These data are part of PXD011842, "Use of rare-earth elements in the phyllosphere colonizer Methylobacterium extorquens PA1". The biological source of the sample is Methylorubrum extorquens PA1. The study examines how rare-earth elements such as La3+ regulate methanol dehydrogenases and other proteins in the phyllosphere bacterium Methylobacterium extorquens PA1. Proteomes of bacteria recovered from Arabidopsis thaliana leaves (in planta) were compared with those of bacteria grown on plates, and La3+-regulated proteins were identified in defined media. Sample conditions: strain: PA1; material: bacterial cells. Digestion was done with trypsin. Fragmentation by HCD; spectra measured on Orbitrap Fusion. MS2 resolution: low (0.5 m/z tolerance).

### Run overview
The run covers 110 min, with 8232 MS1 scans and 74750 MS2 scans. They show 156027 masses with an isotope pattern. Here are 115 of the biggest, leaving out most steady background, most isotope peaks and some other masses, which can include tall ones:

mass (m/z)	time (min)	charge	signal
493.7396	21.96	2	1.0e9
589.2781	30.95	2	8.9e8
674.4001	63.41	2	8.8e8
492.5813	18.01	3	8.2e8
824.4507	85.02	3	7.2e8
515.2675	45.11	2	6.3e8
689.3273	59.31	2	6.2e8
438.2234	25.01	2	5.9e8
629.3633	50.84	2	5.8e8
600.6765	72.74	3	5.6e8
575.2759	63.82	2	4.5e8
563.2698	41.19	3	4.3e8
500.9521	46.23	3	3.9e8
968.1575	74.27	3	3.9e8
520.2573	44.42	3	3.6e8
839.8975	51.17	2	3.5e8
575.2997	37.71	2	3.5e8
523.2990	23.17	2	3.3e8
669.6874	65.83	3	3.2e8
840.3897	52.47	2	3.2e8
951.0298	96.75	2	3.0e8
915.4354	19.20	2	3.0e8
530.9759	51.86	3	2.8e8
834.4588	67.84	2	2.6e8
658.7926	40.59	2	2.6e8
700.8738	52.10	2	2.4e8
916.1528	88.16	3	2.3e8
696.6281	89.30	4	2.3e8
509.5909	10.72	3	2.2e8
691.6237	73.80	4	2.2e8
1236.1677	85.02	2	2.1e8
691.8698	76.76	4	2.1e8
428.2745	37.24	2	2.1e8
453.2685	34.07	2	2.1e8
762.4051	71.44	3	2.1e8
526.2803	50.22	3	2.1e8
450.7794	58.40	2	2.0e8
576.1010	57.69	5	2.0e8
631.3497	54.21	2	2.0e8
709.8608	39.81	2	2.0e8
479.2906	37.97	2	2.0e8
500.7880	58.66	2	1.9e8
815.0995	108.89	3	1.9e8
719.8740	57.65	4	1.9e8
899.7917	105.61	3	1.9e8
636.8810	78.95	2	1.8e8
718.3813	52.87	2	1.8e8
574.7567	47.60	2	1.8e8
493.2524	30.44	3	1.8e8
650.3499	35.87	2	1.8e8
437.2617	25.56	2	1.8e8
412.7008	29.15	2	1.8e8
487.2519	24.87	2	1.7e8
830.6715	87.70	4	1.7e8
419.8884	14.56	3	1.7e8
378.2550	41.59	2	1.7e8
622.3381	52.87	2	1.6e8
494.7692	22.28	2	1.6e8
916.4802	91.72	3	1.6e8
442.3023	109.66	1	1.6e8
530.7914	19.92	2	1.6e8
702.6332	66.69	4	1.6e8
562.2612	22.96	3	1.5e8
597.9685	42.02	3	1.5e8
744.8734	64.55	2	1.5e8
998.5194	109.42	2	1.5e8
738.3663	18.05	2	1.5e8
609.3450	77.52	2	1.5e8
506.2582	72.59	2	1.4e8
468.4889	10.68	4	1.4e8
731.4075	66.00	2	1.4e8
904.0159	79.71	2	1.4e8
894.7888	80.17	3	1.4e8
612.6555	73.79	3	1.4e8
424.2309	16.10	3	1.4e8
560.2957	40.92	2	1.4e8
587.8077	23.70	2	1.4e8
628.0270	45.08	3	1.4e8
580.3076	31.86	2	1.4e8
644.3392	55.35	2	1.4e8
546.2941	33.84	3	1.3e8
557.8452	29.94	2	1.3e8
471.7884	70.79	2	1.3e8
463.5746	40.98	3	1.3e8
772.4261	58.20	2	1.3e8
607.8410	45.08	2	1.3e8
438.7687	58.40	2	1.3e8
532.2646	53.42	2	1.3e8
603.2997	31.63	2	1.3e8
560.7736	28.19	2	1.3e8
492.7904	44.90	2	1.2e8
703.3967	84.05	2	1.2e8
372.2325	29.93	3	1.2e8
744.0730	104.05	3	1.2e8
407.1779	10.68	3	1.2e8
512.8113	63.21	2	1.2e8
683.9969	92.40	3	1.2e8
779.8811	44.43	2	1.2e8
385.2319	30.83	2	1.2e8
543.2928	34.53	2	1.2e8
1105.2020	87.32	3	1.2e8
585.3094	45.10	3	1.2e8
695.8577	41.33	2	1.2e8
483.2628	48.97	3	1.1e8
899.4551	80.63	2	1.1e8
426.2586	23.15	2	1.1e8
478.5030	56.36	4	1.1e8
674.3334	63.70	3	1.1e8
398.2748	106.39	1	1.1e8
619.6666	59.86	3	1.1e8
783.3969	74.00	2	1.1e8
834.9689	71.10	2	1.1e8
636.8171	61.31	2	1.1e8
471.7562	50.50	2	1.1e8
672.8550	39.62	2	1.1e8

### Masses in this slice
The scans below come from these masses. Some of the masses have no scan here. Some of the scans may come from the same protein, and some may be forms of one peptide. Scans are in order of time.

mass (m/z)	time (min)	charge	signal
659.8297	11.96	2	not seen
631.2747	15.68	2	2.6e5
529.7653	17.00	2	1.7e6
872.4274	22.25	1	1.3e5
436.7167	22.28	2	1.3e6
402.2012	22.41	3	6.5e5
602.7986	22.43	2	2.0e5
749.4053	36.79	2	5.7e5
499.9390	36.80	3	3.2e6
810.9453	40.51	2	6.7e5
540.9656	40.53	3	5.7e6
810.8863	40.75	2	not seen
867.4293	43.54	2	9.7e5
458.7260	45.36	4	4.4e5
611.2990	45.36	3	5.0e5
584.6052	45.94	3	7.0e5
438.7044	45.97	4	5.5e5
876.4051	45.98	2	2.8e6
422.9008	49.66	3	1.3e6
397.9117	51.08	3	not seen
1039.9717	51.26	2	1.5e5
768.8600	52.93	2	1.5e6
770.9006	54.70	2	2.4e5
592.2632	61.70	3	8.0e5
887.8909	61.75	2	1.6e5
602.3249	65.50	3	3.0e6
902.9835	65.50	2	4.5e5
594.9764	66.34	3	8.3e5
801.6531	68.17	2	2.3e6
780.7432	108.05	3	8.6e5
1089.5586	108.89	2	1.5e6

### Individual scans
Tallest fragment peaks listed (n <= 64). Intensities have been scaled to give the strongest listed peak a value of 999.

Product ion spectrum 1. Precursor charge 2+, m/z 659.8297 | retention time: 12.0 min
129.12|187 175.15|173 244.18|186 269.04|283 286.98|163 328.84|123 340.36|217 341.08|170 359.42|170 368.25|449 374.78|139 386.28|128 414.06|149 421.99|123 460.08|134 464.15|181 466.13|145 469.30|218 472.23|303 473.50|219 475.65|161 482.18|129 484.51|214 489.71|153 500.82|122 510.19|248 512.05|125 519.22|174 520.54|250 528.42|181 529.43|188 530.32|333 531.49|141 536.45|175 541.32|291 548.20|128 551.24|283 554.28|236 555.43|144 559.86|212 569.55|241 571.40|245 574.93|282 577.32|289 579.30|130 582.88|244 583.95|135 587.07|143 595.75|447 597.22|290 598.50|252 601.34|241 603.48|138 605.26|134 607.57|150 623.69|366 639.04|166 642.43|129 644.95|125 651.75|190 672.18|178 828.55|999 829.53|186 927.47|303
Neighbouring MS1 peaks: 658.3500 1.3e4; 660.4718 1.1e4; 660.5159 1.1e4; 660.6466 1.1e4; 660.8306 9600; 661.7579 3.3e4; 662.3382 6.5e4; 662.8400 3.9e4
Call: unassigned

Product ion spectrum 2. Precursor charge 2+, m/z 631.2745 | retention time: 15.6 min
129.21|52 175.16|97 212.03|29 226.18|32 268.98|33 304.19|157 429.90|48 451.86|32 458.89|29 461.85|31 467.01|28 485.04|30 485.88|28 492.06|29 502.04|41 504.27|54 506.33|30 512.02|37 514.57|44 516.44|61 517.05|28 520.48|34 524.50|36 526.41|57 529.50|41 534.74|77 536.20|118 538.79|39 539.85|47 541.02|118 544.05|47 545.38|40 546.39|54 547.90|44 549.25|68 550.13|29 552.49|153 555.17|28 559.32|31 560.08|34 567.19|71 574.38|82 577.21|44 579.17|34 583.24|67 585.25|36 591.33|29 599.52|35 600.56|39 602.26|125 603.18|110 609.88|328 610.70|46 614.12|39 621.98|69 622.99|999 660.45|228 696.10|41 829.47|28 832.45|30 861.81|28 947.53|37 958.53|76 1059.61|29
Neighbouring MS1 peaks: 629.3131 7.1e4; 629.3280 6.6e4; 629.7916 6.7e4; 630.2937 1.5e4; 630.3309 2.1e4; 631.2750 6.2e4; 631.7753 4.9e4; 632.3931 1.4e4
Call: [Carbamyl]-DRDGDGVAEER
Posterior probability: 75%
Other possibilities: -
From: L-sorbosone dehydrogenase (BK022_02385, A0A1S1P4M3, Methylorubrum extorquens), if the peptide is right
Peaks accounted for:
y1: 175.16
y2: 304.19
y4: 504.27
y10(2+): 552.49
b5: 602.26
y6: 660.45
b8: 829.47
y8: 832.45
y9: 947.53
b9: 958.53

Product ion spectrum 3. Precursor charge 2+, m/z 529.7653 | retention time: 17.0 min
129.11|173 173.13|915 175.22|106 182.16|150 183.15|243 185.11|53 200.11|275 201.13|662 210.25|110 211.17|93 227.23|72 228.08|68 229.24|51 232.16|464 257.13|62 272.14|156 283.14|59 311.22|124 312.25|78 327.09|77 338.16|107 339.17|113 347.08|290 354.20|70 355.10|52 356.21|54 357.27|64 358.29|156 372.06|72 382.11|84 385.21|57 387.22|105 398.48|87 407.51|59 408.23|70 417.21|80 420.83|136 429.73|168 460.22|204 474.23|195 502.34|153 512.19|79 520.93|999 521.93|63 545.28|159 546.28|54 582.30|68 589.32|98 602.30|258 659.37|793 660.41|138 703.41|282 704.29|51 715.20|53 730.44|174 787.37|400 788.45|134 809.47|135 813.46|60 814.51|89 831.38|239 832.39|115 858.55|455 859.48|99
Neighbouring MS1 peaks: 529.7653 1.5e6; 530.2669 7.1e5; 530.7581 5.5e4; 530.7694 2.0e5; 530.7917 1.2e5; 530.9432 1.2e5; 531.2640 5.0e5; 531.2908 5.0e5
Call: SLAGAGGASPDR
Posterior probability: 99%
Other possibilities: -
From: L-sorbosone dehydrogenase (BK022_02385, A0A1S1P4M3, Methylorubrum extorquens)
Peaks accounted for:
a2: 173.13
y1: 175.22
b2-H2O: 183.15
b2: 201.13
b3: 272.14
b4-H2O: 311.22
y3: 387.22
y10(2+): 429.73
y4: 474.23
prec-H2O(2+): 520.93
y5: 545.28
y5 iso1: 546.28
y6: 602.30
y7: 659.37
y7 iso1: 660.41
y8: 730.44
y9: 787.37
y9 iso1: 788.45
y10: 858.55
y10 iso1: 859.48

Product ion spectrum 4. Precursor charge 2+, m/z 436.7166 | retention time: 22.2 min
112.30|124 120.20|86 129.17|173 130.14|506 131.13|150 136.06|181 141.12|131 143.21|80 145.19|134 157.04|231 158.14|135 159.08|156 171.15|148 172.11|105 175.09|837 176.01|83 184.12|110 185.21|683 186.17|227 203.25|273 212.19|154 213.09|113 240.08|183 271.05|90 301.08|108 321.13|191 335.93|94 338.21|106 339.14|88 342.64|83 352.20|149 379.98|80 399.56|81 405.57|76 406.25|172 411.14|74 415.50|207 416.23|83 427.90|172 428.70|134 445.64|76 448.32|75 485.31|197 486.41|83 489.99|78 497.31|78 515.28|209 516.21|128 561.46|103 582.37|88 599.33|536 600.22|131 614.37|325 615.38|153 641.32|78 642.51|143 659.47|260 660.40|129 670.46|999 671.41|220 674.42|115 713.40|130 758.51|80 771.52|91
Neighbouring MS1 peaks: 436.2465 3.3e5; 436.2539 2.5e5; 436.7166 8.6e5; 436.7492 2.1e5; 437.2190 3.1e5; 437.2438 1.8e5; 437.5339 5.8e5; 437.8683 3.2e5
Call: TTANFYR
Posterior probability: 98%
Other possibilities: -
From: TatD family hydrolase (KEC54_23475, A0AAX3WCN9, Methylorubrum extorquens)
Peaks accounted for:
immonium F: 120.20
immonium Y: 136.06
y1 or a2: 175.09
b2-H2O: 185.21
b2: 203.25
y5(2+): 335.93
y2: 338.21
prec-H2O(2+): 427.90
y3: 485.31
y3 iso1: 486.41
y4: 599.33
y4 iso1: 600.22
y5: 670.46
y5 iso1: 671.41
y6: 771.52

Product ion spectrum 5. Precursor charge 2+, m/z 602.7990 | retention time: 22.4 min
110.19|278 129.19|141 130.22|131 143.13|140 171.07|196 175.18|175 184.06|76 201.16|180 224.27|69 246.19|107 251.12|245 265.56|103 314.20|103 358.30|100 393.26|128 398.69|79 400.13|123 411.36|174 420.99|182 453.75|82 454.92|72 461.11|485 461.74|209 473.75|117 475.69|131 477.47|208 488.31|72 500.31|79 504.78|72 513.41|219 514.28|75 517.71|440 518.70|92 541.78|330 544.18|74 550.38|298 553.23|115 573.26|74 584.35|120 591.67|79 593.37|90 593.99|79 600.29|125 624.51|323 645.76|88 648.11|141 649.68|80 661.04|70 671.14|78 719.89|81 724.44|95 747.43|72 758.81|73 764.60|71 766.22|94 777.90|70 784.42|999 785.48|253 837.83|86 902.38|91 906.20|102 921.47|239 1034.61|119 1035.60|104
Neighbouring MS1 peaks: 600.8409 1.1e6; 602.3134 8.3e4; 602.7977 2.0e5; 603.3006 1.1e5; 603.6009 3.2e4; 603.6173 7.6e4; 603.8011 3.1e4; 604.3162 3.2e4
Call: AVLHC[Carbamidomethyl]FSSGAR
Posterior probability: 99%
Other possibilities: -
From: TatD family hydrolase (KEC54_23475, A0AAX3WCN9, Methylorubrum extorquens)
Peaks accounted for:
immonium H: 110.19
a2: 143.13
b2: 171.07
y1: 175.18
y2: 246.19
y8(2+): 461.11
y5: 477.47
y9(2+): 517.71
prec-H2O(2+): 593.99
y6: 624.51
y7: 784.42
y7 iso1: 785.48
b8: 902.38
y8: 921.47
y9: 1034.61

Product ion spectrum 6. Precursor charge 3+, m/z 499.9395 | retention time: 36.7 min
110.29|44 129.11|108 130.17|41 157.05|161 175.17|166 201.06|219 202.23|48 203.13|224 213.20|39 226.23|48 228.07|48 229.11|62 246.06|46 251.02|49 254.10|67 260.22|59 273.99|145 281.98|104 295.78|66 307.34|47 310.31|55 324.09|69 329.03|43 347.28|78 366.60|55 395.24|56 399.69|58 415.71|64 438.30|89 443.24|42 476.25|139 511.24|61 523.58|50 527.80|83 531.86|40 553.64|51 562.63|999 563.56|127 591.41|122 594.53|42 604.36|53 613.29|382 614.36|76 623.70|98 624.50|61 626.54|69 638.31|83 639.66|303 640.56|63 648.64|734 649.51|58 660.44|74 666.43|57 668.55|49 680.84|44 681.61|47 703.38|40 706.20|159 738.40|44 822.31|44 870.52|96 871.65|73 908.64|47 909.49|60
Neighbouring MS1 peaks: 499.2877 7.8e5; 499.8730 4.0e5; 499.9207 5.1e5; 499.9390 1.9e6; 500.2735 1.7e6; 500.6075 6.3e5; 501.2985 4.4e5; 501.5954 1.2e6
Call: SDATPRPLAIETAR
Posterior probability: 99%
Other possibilities: -
From: Delta-aminolevulinic acid dehydratase (hemB, A0AAX3WFN2, Methylorubrum extorquens)
Peaks accounted for:
y1-H2O: 157.05
y1: 175.17
b2: 203.13
y3: 347.28
y4: 476.25
y10(2+): 562.63
y11(2+): 613.29
y12-H2O(2+): 639.66
y12(2+): 648.64
y6: 660.44
y13(2+): 706.20
y8: 870.52
b9: 909.49

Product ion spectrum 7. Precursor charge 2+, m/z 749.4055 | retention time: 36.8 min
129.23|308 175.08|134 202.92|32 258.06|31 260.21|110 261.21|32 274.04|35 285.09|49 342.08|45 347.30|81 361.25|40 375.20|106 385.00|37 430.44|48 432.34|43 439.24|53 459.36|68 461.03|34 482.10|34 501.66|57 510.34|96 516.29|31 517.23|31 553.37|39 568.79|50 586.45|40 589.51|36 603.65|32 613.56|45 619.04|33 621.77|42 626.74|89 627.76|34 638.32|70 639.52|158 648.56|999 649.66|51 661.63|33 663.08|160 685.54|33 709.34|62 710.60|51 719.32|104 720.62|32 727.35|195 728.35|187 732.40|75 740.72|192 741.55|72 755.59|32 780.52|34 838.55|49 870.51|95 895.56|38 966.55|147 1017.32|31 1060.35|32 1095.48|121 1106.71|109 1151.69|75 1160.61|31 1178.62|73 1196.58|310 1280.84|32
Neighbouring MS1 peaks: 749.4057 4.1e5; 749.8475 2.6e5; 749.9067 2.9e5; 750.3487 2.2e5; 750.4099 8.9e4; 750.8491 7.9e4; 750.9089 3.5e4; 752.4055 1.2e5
The same neutral mass as scan 6, at another charge and at about the same time. Shared peaks include scan 6's y3, y8 and y12(2+).
Call: SDATPRPLAIETAR
Posterior probability: 99%
Other possibilities: -
From: Delta-aminolevulinic acid dehydratase (hemB, A0AAX3WFN2, Methylorubrum extorquens)
Peaks accounted for:
a2 or y1: 175.08
b3: 274.04
y3: 347.30
b4: 375.20
y5: 589.51
y12-H2O(2+): 639.52
y12(2+): 648.56
prec-H2O(2+): 740.72
b8: 838.55
y8: 870.51
y10-NH3: 1106.71
b11: 1151.69

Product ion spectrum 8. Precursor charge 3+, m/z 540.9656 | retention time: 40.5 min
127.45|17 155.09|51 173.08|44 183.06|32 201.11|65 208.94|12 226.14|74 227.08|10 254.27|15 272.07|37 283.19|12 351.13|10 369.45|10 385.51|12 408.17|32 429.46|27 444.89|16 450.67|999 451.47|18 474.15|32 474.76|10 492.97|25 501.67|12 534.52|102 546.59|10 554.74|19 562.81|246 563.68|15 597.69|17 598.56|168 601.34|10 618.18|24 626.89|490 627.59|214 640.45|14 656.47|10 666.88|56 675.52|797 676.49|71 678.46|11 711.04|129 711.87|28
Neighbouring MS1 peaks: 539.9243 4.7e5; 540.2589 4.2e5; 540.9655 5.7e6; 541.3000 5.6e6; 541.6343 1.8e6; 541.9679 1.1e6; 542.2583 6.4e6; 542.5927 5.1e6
Call: EAAPGAGPLSLTQRPR
Posterior probability: 99%
Other possibilities: -
From: Delta-aminolevulinic acid dehydratase (hemB, A0AAX3WFN2, Methylorubrum extorquens)
Peaks accounted for:
a2: 173.08
b2-H2O: 183.06
b2: 201.11
b5-H2O: 408.17
y7(2+): 429.46
y13(3+): 450.67
y9(2+): 534.52
y10(2+): 562.81
y11(2+): 598.56
y12(2+): 626.89
y13(2+) or b14(2+): 675.52
y14(2+): 711.04

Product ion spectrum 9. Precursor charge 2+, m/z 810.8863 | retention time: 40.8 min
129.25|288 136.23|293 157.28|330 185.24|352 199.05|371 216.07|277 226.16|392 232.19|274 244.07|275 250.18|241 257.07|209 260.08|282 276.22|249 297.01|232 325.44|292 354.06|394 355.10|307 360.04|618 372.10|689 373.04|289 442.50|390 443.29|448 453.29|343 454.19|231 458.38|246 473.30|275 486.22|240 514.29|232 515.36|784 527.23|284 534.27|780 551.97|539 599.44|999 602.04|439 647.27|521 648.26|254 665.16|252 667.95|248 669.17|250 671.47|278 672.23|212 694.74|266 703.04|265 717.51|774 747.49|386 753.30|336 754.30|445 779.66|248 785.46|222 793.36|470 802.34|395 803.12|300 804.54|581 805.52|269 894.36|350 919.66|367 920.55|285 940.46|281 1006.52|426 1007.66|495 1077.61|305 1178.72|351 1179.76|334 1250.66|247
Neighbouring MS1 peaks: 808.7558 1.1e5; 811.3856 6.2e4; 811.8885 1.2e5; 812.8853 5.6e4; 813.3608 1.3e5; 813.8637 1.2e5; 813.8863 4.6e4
Call: NEQATASDSPFIQGR
Posterior probability: 99%
Other possibilities: -
From: Ribosome modulation factor (TK0001_1187, A0A2N9AKC0, Methylorubrum extorquens)
Peaks accounted for:
y1-H2O: 157.28
a2: 216.07
b2-H2O: 226.16
y2: 232.19
b2: 244.07
b3: 372.10
b4: 443.29
y4: 473.30
b5-NH3: 527.23
y6: 717.51
y14(2+): 754.30
prec-H2O(2+): 802.34
y7: 804.54
y7 iso1: 805.52
y8: 919.66
y9: 1006.52
y10: 1077.61
y11: 1178.72

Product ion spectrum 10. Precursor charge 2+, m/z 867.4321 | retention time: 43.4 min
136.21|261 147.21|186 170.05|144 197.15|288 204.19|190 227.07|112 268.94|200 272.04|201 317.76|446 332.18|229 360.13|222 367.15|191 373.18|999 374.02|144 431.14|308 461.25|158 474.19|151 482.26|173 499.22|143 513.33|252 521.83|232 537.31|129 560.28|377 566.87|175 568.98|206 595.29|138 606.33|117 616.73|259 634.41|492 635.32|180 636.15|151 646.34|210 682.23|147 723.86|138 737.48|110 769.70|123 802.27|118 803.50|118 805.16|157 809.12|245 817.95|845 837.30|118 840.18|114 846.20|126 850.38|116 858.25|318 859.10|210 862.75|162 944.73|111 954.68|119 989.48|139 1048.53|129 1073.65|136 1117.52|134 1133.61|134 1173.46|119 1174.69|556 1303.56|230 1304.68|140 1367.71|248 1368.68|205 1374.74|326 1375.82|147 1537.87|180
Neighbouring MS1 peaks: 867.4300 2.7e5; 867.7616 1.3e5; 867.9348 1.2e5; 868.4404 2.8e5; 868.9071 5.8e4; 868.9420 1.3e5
Call: VPYAEGQTEITATPEK
Posterior probability: 99%
Other possibilities: -
From: L-sorbosone dehydrogenase (BK022_02385, A0A1S1P4M3, Methylorubrum extorquens)
Peaks accounted for:
immonium Y: 136.21
y1: 147.21
b2: 197.15
a3: 332.18
b3: 360.13
y3: 373.18
y3 iso1: 374.02
b4: 431.14
y4: 474.19
b5: 560.28
y6: 646.34
y14(2+): 769.70
y15(2+): 817.95
prec-H2O(2+): 858.25
y9: 989.48
y10: 1117.52
y11: 1174.69
y12: 1303.56
y12 iso1: 1304.68
y13: 1374.74
y13 iso1: 1375.82
y14: 1537.87

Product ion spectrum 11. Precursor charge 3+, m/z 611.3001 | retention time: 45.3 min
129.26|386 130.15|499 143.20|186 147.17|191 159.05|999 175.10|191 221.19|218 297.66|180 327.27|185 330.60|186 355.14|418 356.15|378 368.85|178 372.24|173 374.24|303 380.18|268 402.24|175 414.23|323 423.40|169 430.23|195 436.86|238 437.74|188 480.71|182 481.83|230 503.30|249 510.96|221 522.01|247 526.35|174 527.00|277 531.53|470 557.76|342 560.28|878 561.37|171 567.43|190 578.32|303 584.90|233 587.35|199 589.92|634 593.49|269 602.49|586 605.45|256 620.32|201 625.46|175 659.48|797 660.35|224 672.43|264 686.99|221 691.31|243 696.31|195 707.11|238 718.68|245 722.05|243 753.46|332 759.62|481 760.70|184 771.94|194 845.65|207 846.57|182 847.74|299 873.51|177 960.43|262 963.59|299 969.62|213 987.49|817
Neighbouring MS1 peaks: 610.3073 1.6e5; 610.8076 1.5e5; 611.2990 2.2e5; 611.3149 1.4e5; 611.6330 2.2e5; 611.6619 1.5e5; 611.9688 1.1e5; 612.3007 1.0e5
Call: SGDHSTSVTDWVADKVK
Posterior probability: 99%
Other possibilities: -
From: L-sorbosone dehydrogenase (BK022_02385, A0A1S1P4M3, Methylorubrum extorquens)
Peaks accounted for:
y1-H2O: 129.26
y1: 147.17
immonium W: 159.05
y3: 374.24
y7(2+): 423.40
b9(2+): 436.86
y8(2+): 480.71
y9(2+): 531.53
y5: 560.28
y5 iso1: 561.37
b11-H2O(2+): 578.32
b11(2+): 587.35
prec-H2O(3+): 605.45
y6: 659.48
y6 iso1: 660.35
b13(2+) or b7: 672.43
y13(2+): 718.68
y7: 845.65
y8: 960.43
b10: 987.49

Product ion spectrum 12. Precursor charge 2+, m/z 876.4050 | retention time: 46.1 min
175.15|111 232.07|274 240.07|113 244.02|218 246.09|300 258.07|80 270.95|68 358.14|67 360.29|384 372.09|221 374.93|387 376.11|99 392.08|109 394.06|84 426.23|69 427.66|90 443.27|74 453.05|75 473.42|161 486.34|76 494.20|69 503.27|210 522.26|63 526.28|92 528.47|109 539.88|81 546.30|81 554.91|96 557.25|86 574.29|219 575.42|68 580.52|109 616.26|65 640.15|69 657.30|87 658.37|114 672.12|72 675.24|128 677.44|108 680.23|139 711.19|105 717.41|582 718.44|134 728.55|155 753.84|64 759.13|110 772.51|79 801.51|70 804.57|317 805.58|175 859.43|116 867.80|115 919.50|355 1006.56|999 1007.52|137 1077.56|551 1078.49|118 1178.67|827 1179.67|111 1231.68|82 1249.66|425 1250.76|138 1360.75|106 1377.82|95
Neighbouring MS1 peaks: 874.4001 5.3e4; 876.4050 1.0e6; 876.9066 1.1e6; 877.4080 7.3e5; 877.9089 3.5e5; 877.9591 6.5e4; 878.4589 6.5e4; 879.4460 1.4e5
Compared with scan 9, the neutral mass is about 131.04 Da heavier. The peaks in common include scan 9's y4, y6, y7, y8, y9, y10, y11 and y14(2+). Shifted by that mass: that scan's b3 to 503.27 (b4 here), b4 to 574.29 (b5 here).
Call: MNEQATASDSPFIQGR
Posterior probability: 99%
Other possibilities: -
From: Ribosome modulation factor (TK0001_1187, A0A2N9AKC0, Methylorubrum extorquens)
Peaks accounted for:
y1: 175.15
y2: 232.07
b2: 246.09
b3-NH3: 358.14
y3: 360.29
y4: 473.42
b4-NH3: 486.34
b4: 503.27
a5: 546.30
b5-NH3: 557.25
b5: 574.29
b5 iso1: 575.42
y12-H2O(2+): 616.26
b6-H2O: 657.30
b6-NH3: 658.37
b6: 675.24
y6: 717.41
y6 iso1: 718.44
y14(2+): 753.84
y7: 804.57
y7 iso1: 805.58
y8: 919.50
y9: 1006.56
y9 iso1: 1007.52
y10: 1077.56
y10 iso1: 1078.49
y11: 1178.67
y11 iso1: 1179.67
y12-H2O: 1231.68
y12: 1249.66
y12 iso1: 1250.76
y13-NH3: 1360.75
y13: 1377.82

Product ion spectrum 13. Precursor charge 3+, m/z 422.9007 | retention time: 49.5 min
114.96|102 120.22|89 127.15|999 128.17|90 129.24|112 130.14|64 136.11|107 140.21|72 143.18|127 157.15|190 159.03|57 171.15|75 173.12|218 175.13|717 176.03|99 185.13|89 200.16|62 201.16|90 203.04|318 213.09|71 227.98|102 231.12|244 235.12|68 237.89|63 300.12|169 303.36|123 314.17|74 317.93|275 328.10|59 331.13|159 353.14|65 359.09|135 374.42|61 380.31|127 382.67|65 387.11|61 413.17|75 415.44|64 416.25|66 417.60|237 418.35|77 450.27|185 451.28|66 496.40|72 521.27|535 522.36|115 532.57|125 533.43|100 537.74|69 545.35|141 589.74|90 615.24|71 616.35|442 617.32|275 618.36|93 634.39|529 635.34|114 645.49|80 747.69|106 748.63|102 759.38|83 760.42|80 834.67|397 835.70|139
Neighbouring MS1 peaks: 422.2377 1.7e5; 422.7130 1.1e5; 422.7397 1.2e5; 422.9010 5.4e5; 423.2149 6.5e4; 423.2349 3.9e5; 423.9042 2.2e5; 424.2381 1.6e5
Call: AMTESLLAFKR
Posterior probability: 99%
Other possibilities: -
From: Delta-aminolevulinic acid dehydratase (hemB, A0AAX3WFN2, Methylorubrum extorquens)
Peaks accounted for:
immonium F: 120.22
y1-H2O: 157.15
y1: 175.13
b2-H2O: 185.13
b2: 203.04
y5(2+): 317.93
y6(2+): 374.42
y3: 450.27
y3 iso1: 451.28
y4: 521.27
y4 iso1: 522.36
b10-H2O(2+): 537.74
b6-H2O: 615.24
y5: 634.39
y5 iso1: 635.34
y7: 834.67
y7 iso1: 835.70

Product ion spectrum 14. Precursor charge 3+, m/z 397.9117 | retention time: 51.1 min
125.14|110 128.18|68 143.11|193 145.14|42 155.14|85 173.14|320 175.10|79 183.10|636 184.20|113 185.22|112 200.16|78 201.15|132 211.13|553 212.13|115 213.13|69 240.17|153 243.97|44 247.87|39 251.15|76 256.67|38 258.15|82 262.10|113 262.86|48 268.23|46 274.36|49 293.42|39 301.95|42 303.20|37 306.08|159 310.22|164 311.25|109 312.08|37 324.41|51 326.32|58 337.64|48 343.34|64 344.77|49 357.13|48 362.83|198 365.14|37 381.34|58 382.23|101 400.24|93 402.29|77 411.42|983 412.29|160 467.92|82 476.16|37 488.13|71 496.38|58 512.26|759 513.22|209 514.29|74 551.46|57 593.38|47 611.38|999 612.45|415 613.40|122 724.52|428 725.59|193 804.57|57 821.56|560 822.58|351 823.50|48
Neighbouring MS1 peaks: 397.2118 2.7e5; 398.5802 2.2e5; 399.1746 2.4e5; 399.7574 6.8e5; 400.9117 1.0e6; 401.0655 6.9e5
Call: LSGLPLVIHSR
Posterior probability: 99%
Other possibilities: -
From: TatD family hydrolase (KEC54_23475, A0AAX3WCN9, Methylorubrum extorquens)
Peaks accounted for:
a2: 173.14
y1: 175.10
b2-H2O: 183.10
y3(2+): 200.16
b2: 201.15
b3-H2O: 240.17
y4(2+): 256.67
b3: 258.15
y2: 262.10
y5(2+): 306.08
y6(2+): 362.83
y3-NH3: 382.23
y7(2+): 411.42
y8(2+): 467.92
y9(2+): 496.38
y4: 512.26
y4 iso1: 513.22
y5-H2O: 593.38
y5: 611.38
y5 iso1: 612.45
y6: 724.52
y6 iso1: 725.59
y7: 821.56
y7 iso1: 822.58

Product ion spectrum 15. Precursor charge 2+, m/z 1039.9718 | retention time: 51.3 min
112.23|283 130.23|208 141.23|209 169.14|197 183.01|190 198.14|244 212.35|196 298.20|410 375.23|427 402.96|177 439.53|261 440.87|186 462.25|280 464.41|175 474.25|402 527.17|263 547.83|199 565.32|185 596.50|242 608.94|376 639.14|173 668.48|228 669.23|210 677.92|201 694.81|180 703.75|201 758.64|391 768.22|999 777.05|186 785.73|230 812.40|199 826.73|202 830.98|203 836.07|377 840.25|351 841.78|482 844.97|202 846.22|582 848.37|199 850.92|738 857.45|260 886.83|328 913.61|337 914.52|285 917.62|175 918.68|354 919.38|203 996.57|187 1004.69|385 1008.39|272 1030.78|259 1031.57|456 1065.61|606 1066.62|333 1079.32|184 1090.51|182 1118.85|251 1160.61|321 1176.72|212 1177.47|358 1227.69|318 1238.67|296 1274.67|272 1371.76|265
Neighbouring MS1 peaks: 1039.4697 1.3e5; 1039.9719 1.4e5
Call: unidentified

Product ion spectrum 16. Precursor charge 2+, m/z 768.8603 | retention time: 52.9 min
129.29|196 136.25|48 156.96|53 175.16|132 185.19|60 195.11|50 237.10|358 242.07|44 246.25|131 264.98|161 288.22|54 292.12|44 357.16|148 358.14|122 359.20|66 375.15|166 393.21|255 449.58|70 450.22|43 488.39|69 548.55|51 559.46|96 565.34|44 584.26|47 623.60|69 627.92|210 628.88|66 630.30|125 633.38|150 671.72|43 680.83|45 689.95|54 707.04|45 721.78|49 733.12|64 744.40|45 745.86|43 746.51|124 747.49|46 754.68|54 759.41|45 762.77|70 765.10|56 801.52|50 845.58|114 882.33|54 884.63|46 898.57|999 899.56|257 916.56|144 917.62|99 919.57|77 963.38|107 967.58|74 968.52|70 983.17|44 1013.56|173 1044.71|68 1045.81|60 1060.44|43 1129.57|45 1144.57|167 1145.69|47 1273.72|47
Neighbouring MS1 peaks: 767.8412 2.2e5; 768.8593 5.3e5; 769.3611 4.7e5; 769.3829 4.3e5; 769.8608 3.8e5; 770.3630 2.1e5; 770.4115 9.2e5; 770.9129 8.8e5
Call: TYQMDPGNAAEALR
Posterior probability: 99%
Other possibilities: -
From: Delta-aminolevulinic acid dehydratase (hemB, A0AAX3WFN2, Methylorubrum extorquens)
Peaks accounted for:
immonium Y: 136.25
y1: 175.16
a2: 237.10
b2: 264.98
y2: 288.22
b3-H2O: 375.15
b3: 393.21
y4: 488.39
y5: 559.46
y12-H2O(2+): 627.92
y6: 630.30
y7: 744.40
y8: 801.52
y9: 898.57
y9 iso1: 899.56
y10: 1013.56
y11: 1144.57
y11 iso1: 1145.69

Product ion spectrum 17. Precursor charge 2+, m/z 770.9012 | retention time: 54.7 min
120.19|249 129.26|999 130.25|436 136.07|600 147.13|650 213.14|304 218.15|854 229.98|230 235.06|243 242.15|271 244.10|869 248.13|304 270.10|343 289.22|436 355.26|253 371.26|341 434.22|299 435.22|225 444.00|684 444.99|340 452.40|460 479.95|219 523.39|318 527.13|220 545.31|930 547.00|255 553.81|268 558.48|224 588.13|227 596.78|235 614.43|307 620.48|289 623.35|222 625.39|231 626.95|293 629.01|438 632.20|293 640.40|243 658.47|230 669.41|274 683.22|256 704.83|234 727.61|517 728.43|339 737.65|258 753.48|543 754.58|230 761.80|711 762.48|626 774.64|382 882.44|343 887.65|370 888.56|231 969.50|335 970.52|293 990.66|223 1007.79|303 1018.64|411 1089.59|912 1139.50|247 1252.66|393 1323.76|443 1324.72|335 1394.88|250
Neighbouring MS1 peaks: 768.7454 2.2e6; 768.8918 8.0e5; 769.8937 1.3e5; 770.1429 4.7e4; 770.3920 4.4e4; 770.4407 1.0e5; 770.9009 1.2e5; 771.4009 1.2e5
Call: AGFRDVQIMAYAAK
Posterior probability: 99%
Other possibilities: -
From: Delta-aminolevulinic acid dehydratase (hemB, A0AAX3WFN2, Methylorubrum extorquens)
Peaks accounted for:
immonium F: 120.19
b2: 129.26
immonium Y: 136.07
y1: 147.13
y2: 218.15
a3: 248.13
y3: 289.22
y4-H2O: 434.22
y4: 452.40
y5: 523.39
b11(2+): 626.95
prec-H2O(2+): 761.80
b7: 774.64
b8: 887.65
b8 iso1: 888.56
a9: 990.66
b9: 1018.64
b10: 1089.59
b11: 1252.66
b12: 1323.76
b12 iso1: 1324.72
b13: 1394.88

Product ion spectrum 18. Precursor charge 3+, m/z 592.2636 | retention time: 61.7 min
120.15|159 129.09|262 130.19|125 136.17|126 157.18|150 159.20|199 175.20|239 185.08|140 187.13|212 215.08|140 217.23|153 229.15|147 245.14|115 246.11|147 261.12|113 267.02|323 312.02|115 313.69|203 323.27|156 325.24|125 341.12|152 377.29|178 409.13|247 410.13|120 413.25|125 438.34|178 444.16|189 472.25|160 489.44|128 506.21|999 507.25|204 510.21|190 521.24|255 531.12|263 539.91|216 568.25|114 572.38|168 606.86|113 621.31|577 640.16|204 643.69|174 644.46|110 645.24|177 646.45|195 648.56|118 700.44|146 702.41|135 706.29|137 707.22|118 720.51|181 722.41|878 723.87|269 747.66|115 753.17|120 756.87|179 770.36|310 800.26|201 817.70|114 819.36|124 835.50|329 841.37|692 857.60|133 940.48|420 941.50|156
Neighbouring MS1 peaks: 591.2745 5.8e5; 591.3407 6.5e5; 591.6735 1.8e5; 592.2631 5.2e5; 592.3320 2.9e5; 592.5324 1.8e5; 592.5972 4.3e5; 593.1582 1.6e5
Call: DADAHMEAVLTDEMAR
Posterior probability: 99%
Other possibilities: -
From: TatD family hydrolase (KEC54_23475, A0AAX3WCN9, Methylorubrum extorquens)
Peaks accounted for:
y1-H2O: 157.18
a2: 159.20
y1: 175.20
b2: 187.13
y2-NH3: 229.15
y2: 246.11
y3: 377.29
y4: 506.21
y4 iso1: 507.25
b5: 510.21
y5: 621.31
y6: 722.41
b7: 770.36
y7: 835.50
b8: 841.37
b9: 940.48
b9 iso1: 941.50

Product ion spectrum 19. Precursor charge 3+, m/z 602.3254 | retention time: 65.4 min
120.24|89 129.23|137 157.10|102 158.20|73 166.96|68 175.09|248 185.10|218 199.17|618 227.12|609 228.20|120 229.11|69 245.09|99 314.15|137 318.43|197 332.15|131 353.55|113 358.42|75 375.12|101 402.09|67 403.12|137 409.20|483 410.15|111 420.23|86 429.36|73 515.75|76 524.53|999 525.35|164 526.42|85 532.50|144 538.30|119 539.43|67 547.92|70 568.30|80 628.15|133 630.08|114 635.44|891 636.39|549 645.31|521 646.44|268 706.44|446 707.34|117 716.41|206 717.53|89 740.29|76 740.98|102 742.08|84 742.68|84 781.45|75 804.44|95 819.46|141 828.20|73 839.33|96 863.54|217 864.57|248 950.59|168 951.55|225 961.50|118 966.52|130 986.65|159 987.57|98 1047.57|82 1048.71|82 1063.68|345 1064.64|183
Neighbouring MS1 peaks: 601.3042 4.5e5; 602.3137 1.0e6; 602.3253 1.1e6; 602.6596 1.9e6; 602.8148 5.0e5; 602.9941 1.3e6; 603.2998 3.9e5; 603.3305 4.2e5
Call: ILVETDAPFLAPEPHR
Posterior probability: 99%
Other possibilities: -
From: TatD family hydrolase (KEC54_23475, A0AAX3WCN9, Methylorubrum extorquens)
Peaks accounted for:
immonium F: 120.24
y1: 175.09
a2: 199.17
b2: 227.12
y5(2+): 318.43
y3: 409.20
y3 iso1: 410.15
b8(2+): 420.23
y9(2+): 532.50
y4: 538.30
y10(2+): 568.30
y5: 635.44
y6: 706.44
y6 iso1: 707.34
y13(2+): 740.29
y7: 819.46
b8: 839.33
y8: 966.52
b9: 986.65
b9 iso1: 987.57
y9: 1063.68
y9 iso1: 1064.64

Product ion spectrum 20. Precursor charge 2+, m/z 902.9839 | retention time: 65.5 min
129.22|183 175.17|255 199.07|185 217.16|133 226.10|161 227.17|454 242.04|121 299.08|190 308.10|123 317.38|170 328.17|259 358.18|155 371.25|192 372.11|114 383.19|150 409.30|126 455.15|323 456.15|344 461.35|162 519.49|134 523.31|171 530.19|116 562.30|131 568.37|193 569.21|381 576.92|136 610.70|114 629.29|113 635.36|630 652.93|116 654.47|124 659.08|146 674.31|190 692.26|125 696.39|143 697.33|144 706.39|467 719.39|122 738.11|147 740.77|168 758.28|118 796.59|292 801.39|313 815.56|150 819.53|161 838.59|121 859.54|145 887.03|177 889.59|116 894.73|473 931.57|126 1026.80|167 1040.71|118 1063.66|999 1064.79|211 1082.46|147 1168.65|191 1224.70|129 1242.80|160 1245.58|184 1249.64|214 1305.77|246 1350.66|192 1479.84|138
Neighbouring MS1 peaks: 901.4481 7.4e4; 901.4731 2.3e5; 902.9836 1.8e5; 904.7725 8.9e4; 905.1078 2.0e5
Same neutral mass as scan 19, at another charge and at about the same time. Shared peaks include that scan's b2, y1, y3, y5, y6, y7 and y9.
Call: ILVETDAPFLAPEPHR
Posterior probability: 99%
Other possibilities: -
From: TatD family hydrolase (KEC54_23475, A0AAX3WCN9, Methylorubrum extorquens)
Peaks accounted for:
y1: 175.17
b2: 227.17
y3: 409.30
b4: 455.15
y5: 635.36
y6: 706.39
y7: 819.53
y9: 1063.66
y9 iso1: 1064.79
y11: 1249.64
y12: 1350.66
y13: 1479.84

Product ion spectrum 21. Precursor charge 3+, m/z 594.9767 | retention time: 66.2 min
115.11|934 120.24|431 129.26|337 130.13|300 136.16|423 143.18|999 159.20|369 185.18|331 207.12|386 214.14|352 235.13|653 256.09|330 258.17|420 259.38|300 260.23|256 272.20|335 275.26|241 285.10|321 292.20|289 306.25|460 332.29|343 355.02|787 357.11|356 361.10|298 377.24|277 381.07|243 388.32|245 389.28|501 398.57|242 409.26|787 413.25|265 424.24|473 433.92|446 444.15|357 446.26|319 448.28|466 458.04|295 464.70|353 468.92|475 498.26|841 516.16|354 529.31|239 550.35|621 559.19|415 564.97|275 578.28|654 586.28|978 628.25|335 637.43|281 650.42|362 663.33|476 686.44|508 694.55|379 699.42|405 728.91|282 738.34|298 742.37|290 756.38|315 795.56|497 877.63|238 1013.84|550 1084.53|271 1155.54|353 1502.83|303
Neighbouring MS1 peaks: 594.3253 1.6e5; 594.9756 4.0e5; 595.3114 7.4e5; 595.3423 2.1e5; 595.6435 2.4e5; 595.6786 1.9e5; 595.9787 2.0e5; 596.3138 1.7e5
Call: AAEGLSVAAFATGLDHPR
Posterior probability: 99%
Other possibilities: -
From: L-sorbosone dehydrogenase (BK022_02385, A0A1S1P4M3, Methylorubrum extorquens)
Peaks accounted for:
a2: 115.11
immonium F: 120.24
b2: 143.18
y2 or b3: 272.20
y7(2+): 398.57
y3: 409.26
y12-H2O(3+) or y12-NH3(3+): 413.25
y8(2+): 433.92
y13(3+): 448.28
b6: 529.31
b13-H2O(2+): 564.97
y11(2+): 578.28
y12(2+): 628.25
y5: 637.43
y6: 694.55
b8: 699.42
b16(2+) or y15(2+): 756.38
y7: 795.56
y10: 1084.53
y11: 1155.54

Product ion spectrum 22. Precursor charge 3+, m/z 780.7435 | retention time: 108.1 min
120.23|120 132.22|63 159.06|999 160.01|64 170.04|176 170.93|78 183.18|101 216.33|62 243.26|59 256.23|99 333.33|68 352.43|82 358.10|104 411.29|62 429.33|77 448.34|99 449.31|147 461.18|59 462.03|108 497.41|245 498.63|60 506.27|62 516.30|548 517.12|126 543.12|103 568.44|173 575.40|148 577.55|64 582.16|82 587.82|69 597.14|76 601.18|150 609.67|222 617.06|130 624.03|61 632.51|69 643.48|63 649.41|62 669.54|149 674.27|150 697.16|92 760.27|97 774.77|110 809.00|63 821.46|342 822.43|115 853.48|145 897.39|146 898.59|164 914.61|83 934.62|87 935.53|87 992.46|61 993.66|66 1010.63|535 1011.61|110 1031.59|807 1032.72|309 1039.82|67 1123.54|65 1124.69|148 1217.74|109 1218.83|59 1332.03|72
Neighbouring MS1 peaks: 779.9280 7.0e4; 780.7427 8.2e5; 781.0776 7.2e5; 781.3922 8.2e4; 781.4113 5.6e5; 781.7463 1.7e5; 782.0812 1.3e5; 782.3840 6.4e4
Call: EHSLTVDDLIWPLFVIEGEK
Posterior probability: 99%
Other possibilities: -
From: Delta-aminolevulinic acid dehydratase (hemB, A0AAX3WFN2, Methylorubrum extorquens)
Peaks accounted for:
immonium F: 120.23
immonium W: 159.06
y3: 333.33
y7(2+): 411.29
b8(2+) or b4-H2O: 449.31
y4: 462.03
y9(2+): 516.30
b5: 568.44
y5: 575.40
y10(2+): 609.67
b6-H2O: 649.41
y6: 674.27
b13(2+): 760.27
prec-H2O(3+): 774.77
y7: 821.46
y7 iso1: 822.43
b8: 897.39
y8: 934.62
b9-H2O: 992.46
b9: 1010.63
b9 iso1: 1011.61
y9: 1031.59
y9 iso1: 1032.72
b10: 1123.54
y10: 1217.74
y10 iso1: 1218.83

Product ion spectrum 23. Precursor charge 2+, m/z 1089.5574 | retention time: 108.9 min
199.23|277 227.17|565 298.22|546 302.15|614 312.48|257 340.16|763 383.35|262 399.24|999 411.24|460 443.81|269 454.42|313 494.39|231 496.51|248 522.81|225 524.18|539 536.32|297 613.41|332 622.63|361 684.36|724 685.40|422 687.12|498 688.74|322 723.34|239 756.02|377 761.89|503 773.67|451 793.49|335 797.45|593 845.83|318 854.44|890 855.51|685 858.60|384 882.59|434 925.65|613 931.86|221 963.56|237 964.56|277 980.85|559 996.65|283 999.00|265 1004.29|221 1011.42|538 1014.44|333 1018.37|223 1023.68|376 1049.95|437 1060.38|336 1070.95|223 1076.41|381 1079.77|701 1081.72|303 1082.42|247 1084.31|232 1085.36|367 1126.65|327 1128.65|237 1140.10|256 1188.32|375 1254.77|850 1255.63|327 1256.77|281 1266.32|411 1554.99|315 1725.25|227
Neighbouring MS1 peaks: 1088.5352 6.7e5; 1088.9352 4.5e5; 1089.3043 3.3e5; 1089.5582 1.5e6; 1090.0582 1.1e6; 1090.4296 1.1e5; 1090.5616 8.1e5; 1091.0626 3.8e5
Call: APEILTWLEEAAGLREPPEG
Posterior probability: 99%
Other possibilities: -
From: Response regulator (BK022_16860, A0A1S1P3W7, Methylorubrum extorquens)
Peaks accounted for:
b3: 298.22
y3: 302.15
a4: 383.35
y4: 399.24
b4: 411.24
y6: 684.36
y6 iso1: 685.40
b7-H2O: 793.49
y7: 797.45
y8: 854.44
y9: 925.65
y10 or y18-H2O(2+): 996.65
y12: 1254.77
y12 iso1: 1255.63

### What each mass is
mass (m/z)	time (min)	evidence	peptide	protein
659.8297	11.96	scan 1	no label	-
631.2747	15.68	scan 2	[Carbamyl]-DRDGDGVAEER (uncertain)	L-sorbosone dehydrogenase (A0A1S1P4M3), if the peptide is right
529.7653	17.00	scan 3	SLAGAGGASPDR	L-sorbosone dehydrogenase (A0A1S1P4M3)
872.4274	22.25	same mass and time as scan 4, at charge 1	TTANFYR	TatD family hydrolase (A0AAX3WCN9)
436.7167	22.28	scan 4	TTANFYR	TatD family hydrolase (A0AAX3WCN9)
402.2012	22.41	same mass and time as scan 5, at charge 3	AVLHC[Carbamidomethyl]FSSGAR	TatD family hydrolase (A0AAX3WCN9)
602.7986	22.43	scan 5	AVLHC[Carbamidomethyl]FSSGAR	TatD family hydrolase (A0AAX3WCN9)
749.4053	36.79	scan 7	SDATPRPLAIETAR	hemB
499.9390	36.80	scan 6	SDATPRPLAIETAR	hemB
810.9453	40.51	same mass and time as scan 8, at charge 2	EAAPGAGPLSLTQRPR	hemB
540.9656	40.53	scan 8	EAAPGAGPLSLTQRPR	hemB
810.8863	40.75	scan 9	NEQATASDSPFIQGR	Ribosome modulation factor (A0A2N9AKC0)
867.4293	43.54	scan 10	VPYAEGQTEITATPEK	L-sorbosone dehydrogenase (A0A1S1P4M3)
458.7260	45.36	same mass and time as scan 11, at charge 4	SGDHSTSVTDWVADKVK	L-sorbosone dehydrogenase (A0A1S1P4M3)
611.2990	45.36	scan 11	SGDHSTSVTDWVADKVK	L-sorbosone dehydrogenase (A0A1S1P4M3)
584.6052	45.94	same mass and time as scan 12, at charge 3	MNEQATASDSPFIQGR	Ribosome modulation factor (A0A2N9AKC0)
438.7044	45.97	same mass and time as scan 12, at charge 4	MNEQATASDSPFIQGR	Ribosome modulation factor (A0A2N9AKC0)
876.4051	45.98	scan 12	MNEQATASDSPFIQGR	Ribosome modulation factor (A0A2N9AKC0)
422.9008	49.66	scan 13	AMTESLLAFKR	hemB
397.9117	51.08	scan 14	LSGLPLVIHSR	TatD family hydrolase (A0AAX3WCN9)
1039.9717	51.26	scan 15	no label	-
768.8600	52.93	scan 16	TYQMDPGNAAEALR	hemB
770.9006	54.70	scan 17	AGFRDVQIMAYAAK	hemB
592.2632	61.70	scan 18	DADAHMEAVLTDEMAR	TatD family hydrolase (A0AAX3WCN9)
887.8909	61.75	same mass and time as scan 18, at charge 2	DADAHMEAVLTDEMAR	TatD family hydrolase (A0AAX3WCN9)
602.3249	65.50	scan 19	ILVETDAPFLAPEPHR	TatD family hydrolase (A0AAX3WCN9)
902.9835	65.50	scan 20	ILVETDAPFLAPEPHR	TatD family hydrolase (A0AAX3WCN9)
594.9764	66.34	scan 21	AAEGLSVAAFATGLDHPR	L-sorbosone dehydrogenase (A0A1S1P4M3)
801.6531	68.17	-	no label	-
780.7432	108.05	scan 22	EHSLTVDDLIWPLFVIEGEK	hemB
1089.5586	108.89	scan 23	APEILTWLEEAAGLREPPEG	Response regulator (A0A1S1P3W7)

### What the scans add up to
- Scans 3, 10, 11 and 21: 4 peptides of L-sorbosone dehydrogenase (BK022_02385, A0A1S1P4M3, Methylorubrum extorquens). These scans cover residues 73-90, 110-138 and 185-200 of its 448 residues. Scan 2 may belong here too.
- Scans 4, 5, 14, 18, 19 and 20: 5 peptides of TatD family hydrolase (KEC54_23475, A0AAX3WCN9, Methylorubrum extorquens). These scans cover residues 121-147, 152-162, 200-215 and 246-252 of its 265 residues.
- Scans 6, 7, 8, 13, 16, 17 and 22: 6 peptides of Delta-aminolevulinic acid dehydratase (hemB, A0AAX3WFN2, Methylorubrum extorquens). These scans cover residues 2-31, 45-64, 206-219, 244-257 and 319-329 of its 351 residues.
- Scans 9 and 12: 2 peptides of Ribosome modulation factor (TK0001_1187, A0A2N9AKC0, Methylorubrum extorquens). These scans cover residues 29-44 of its 82 residues.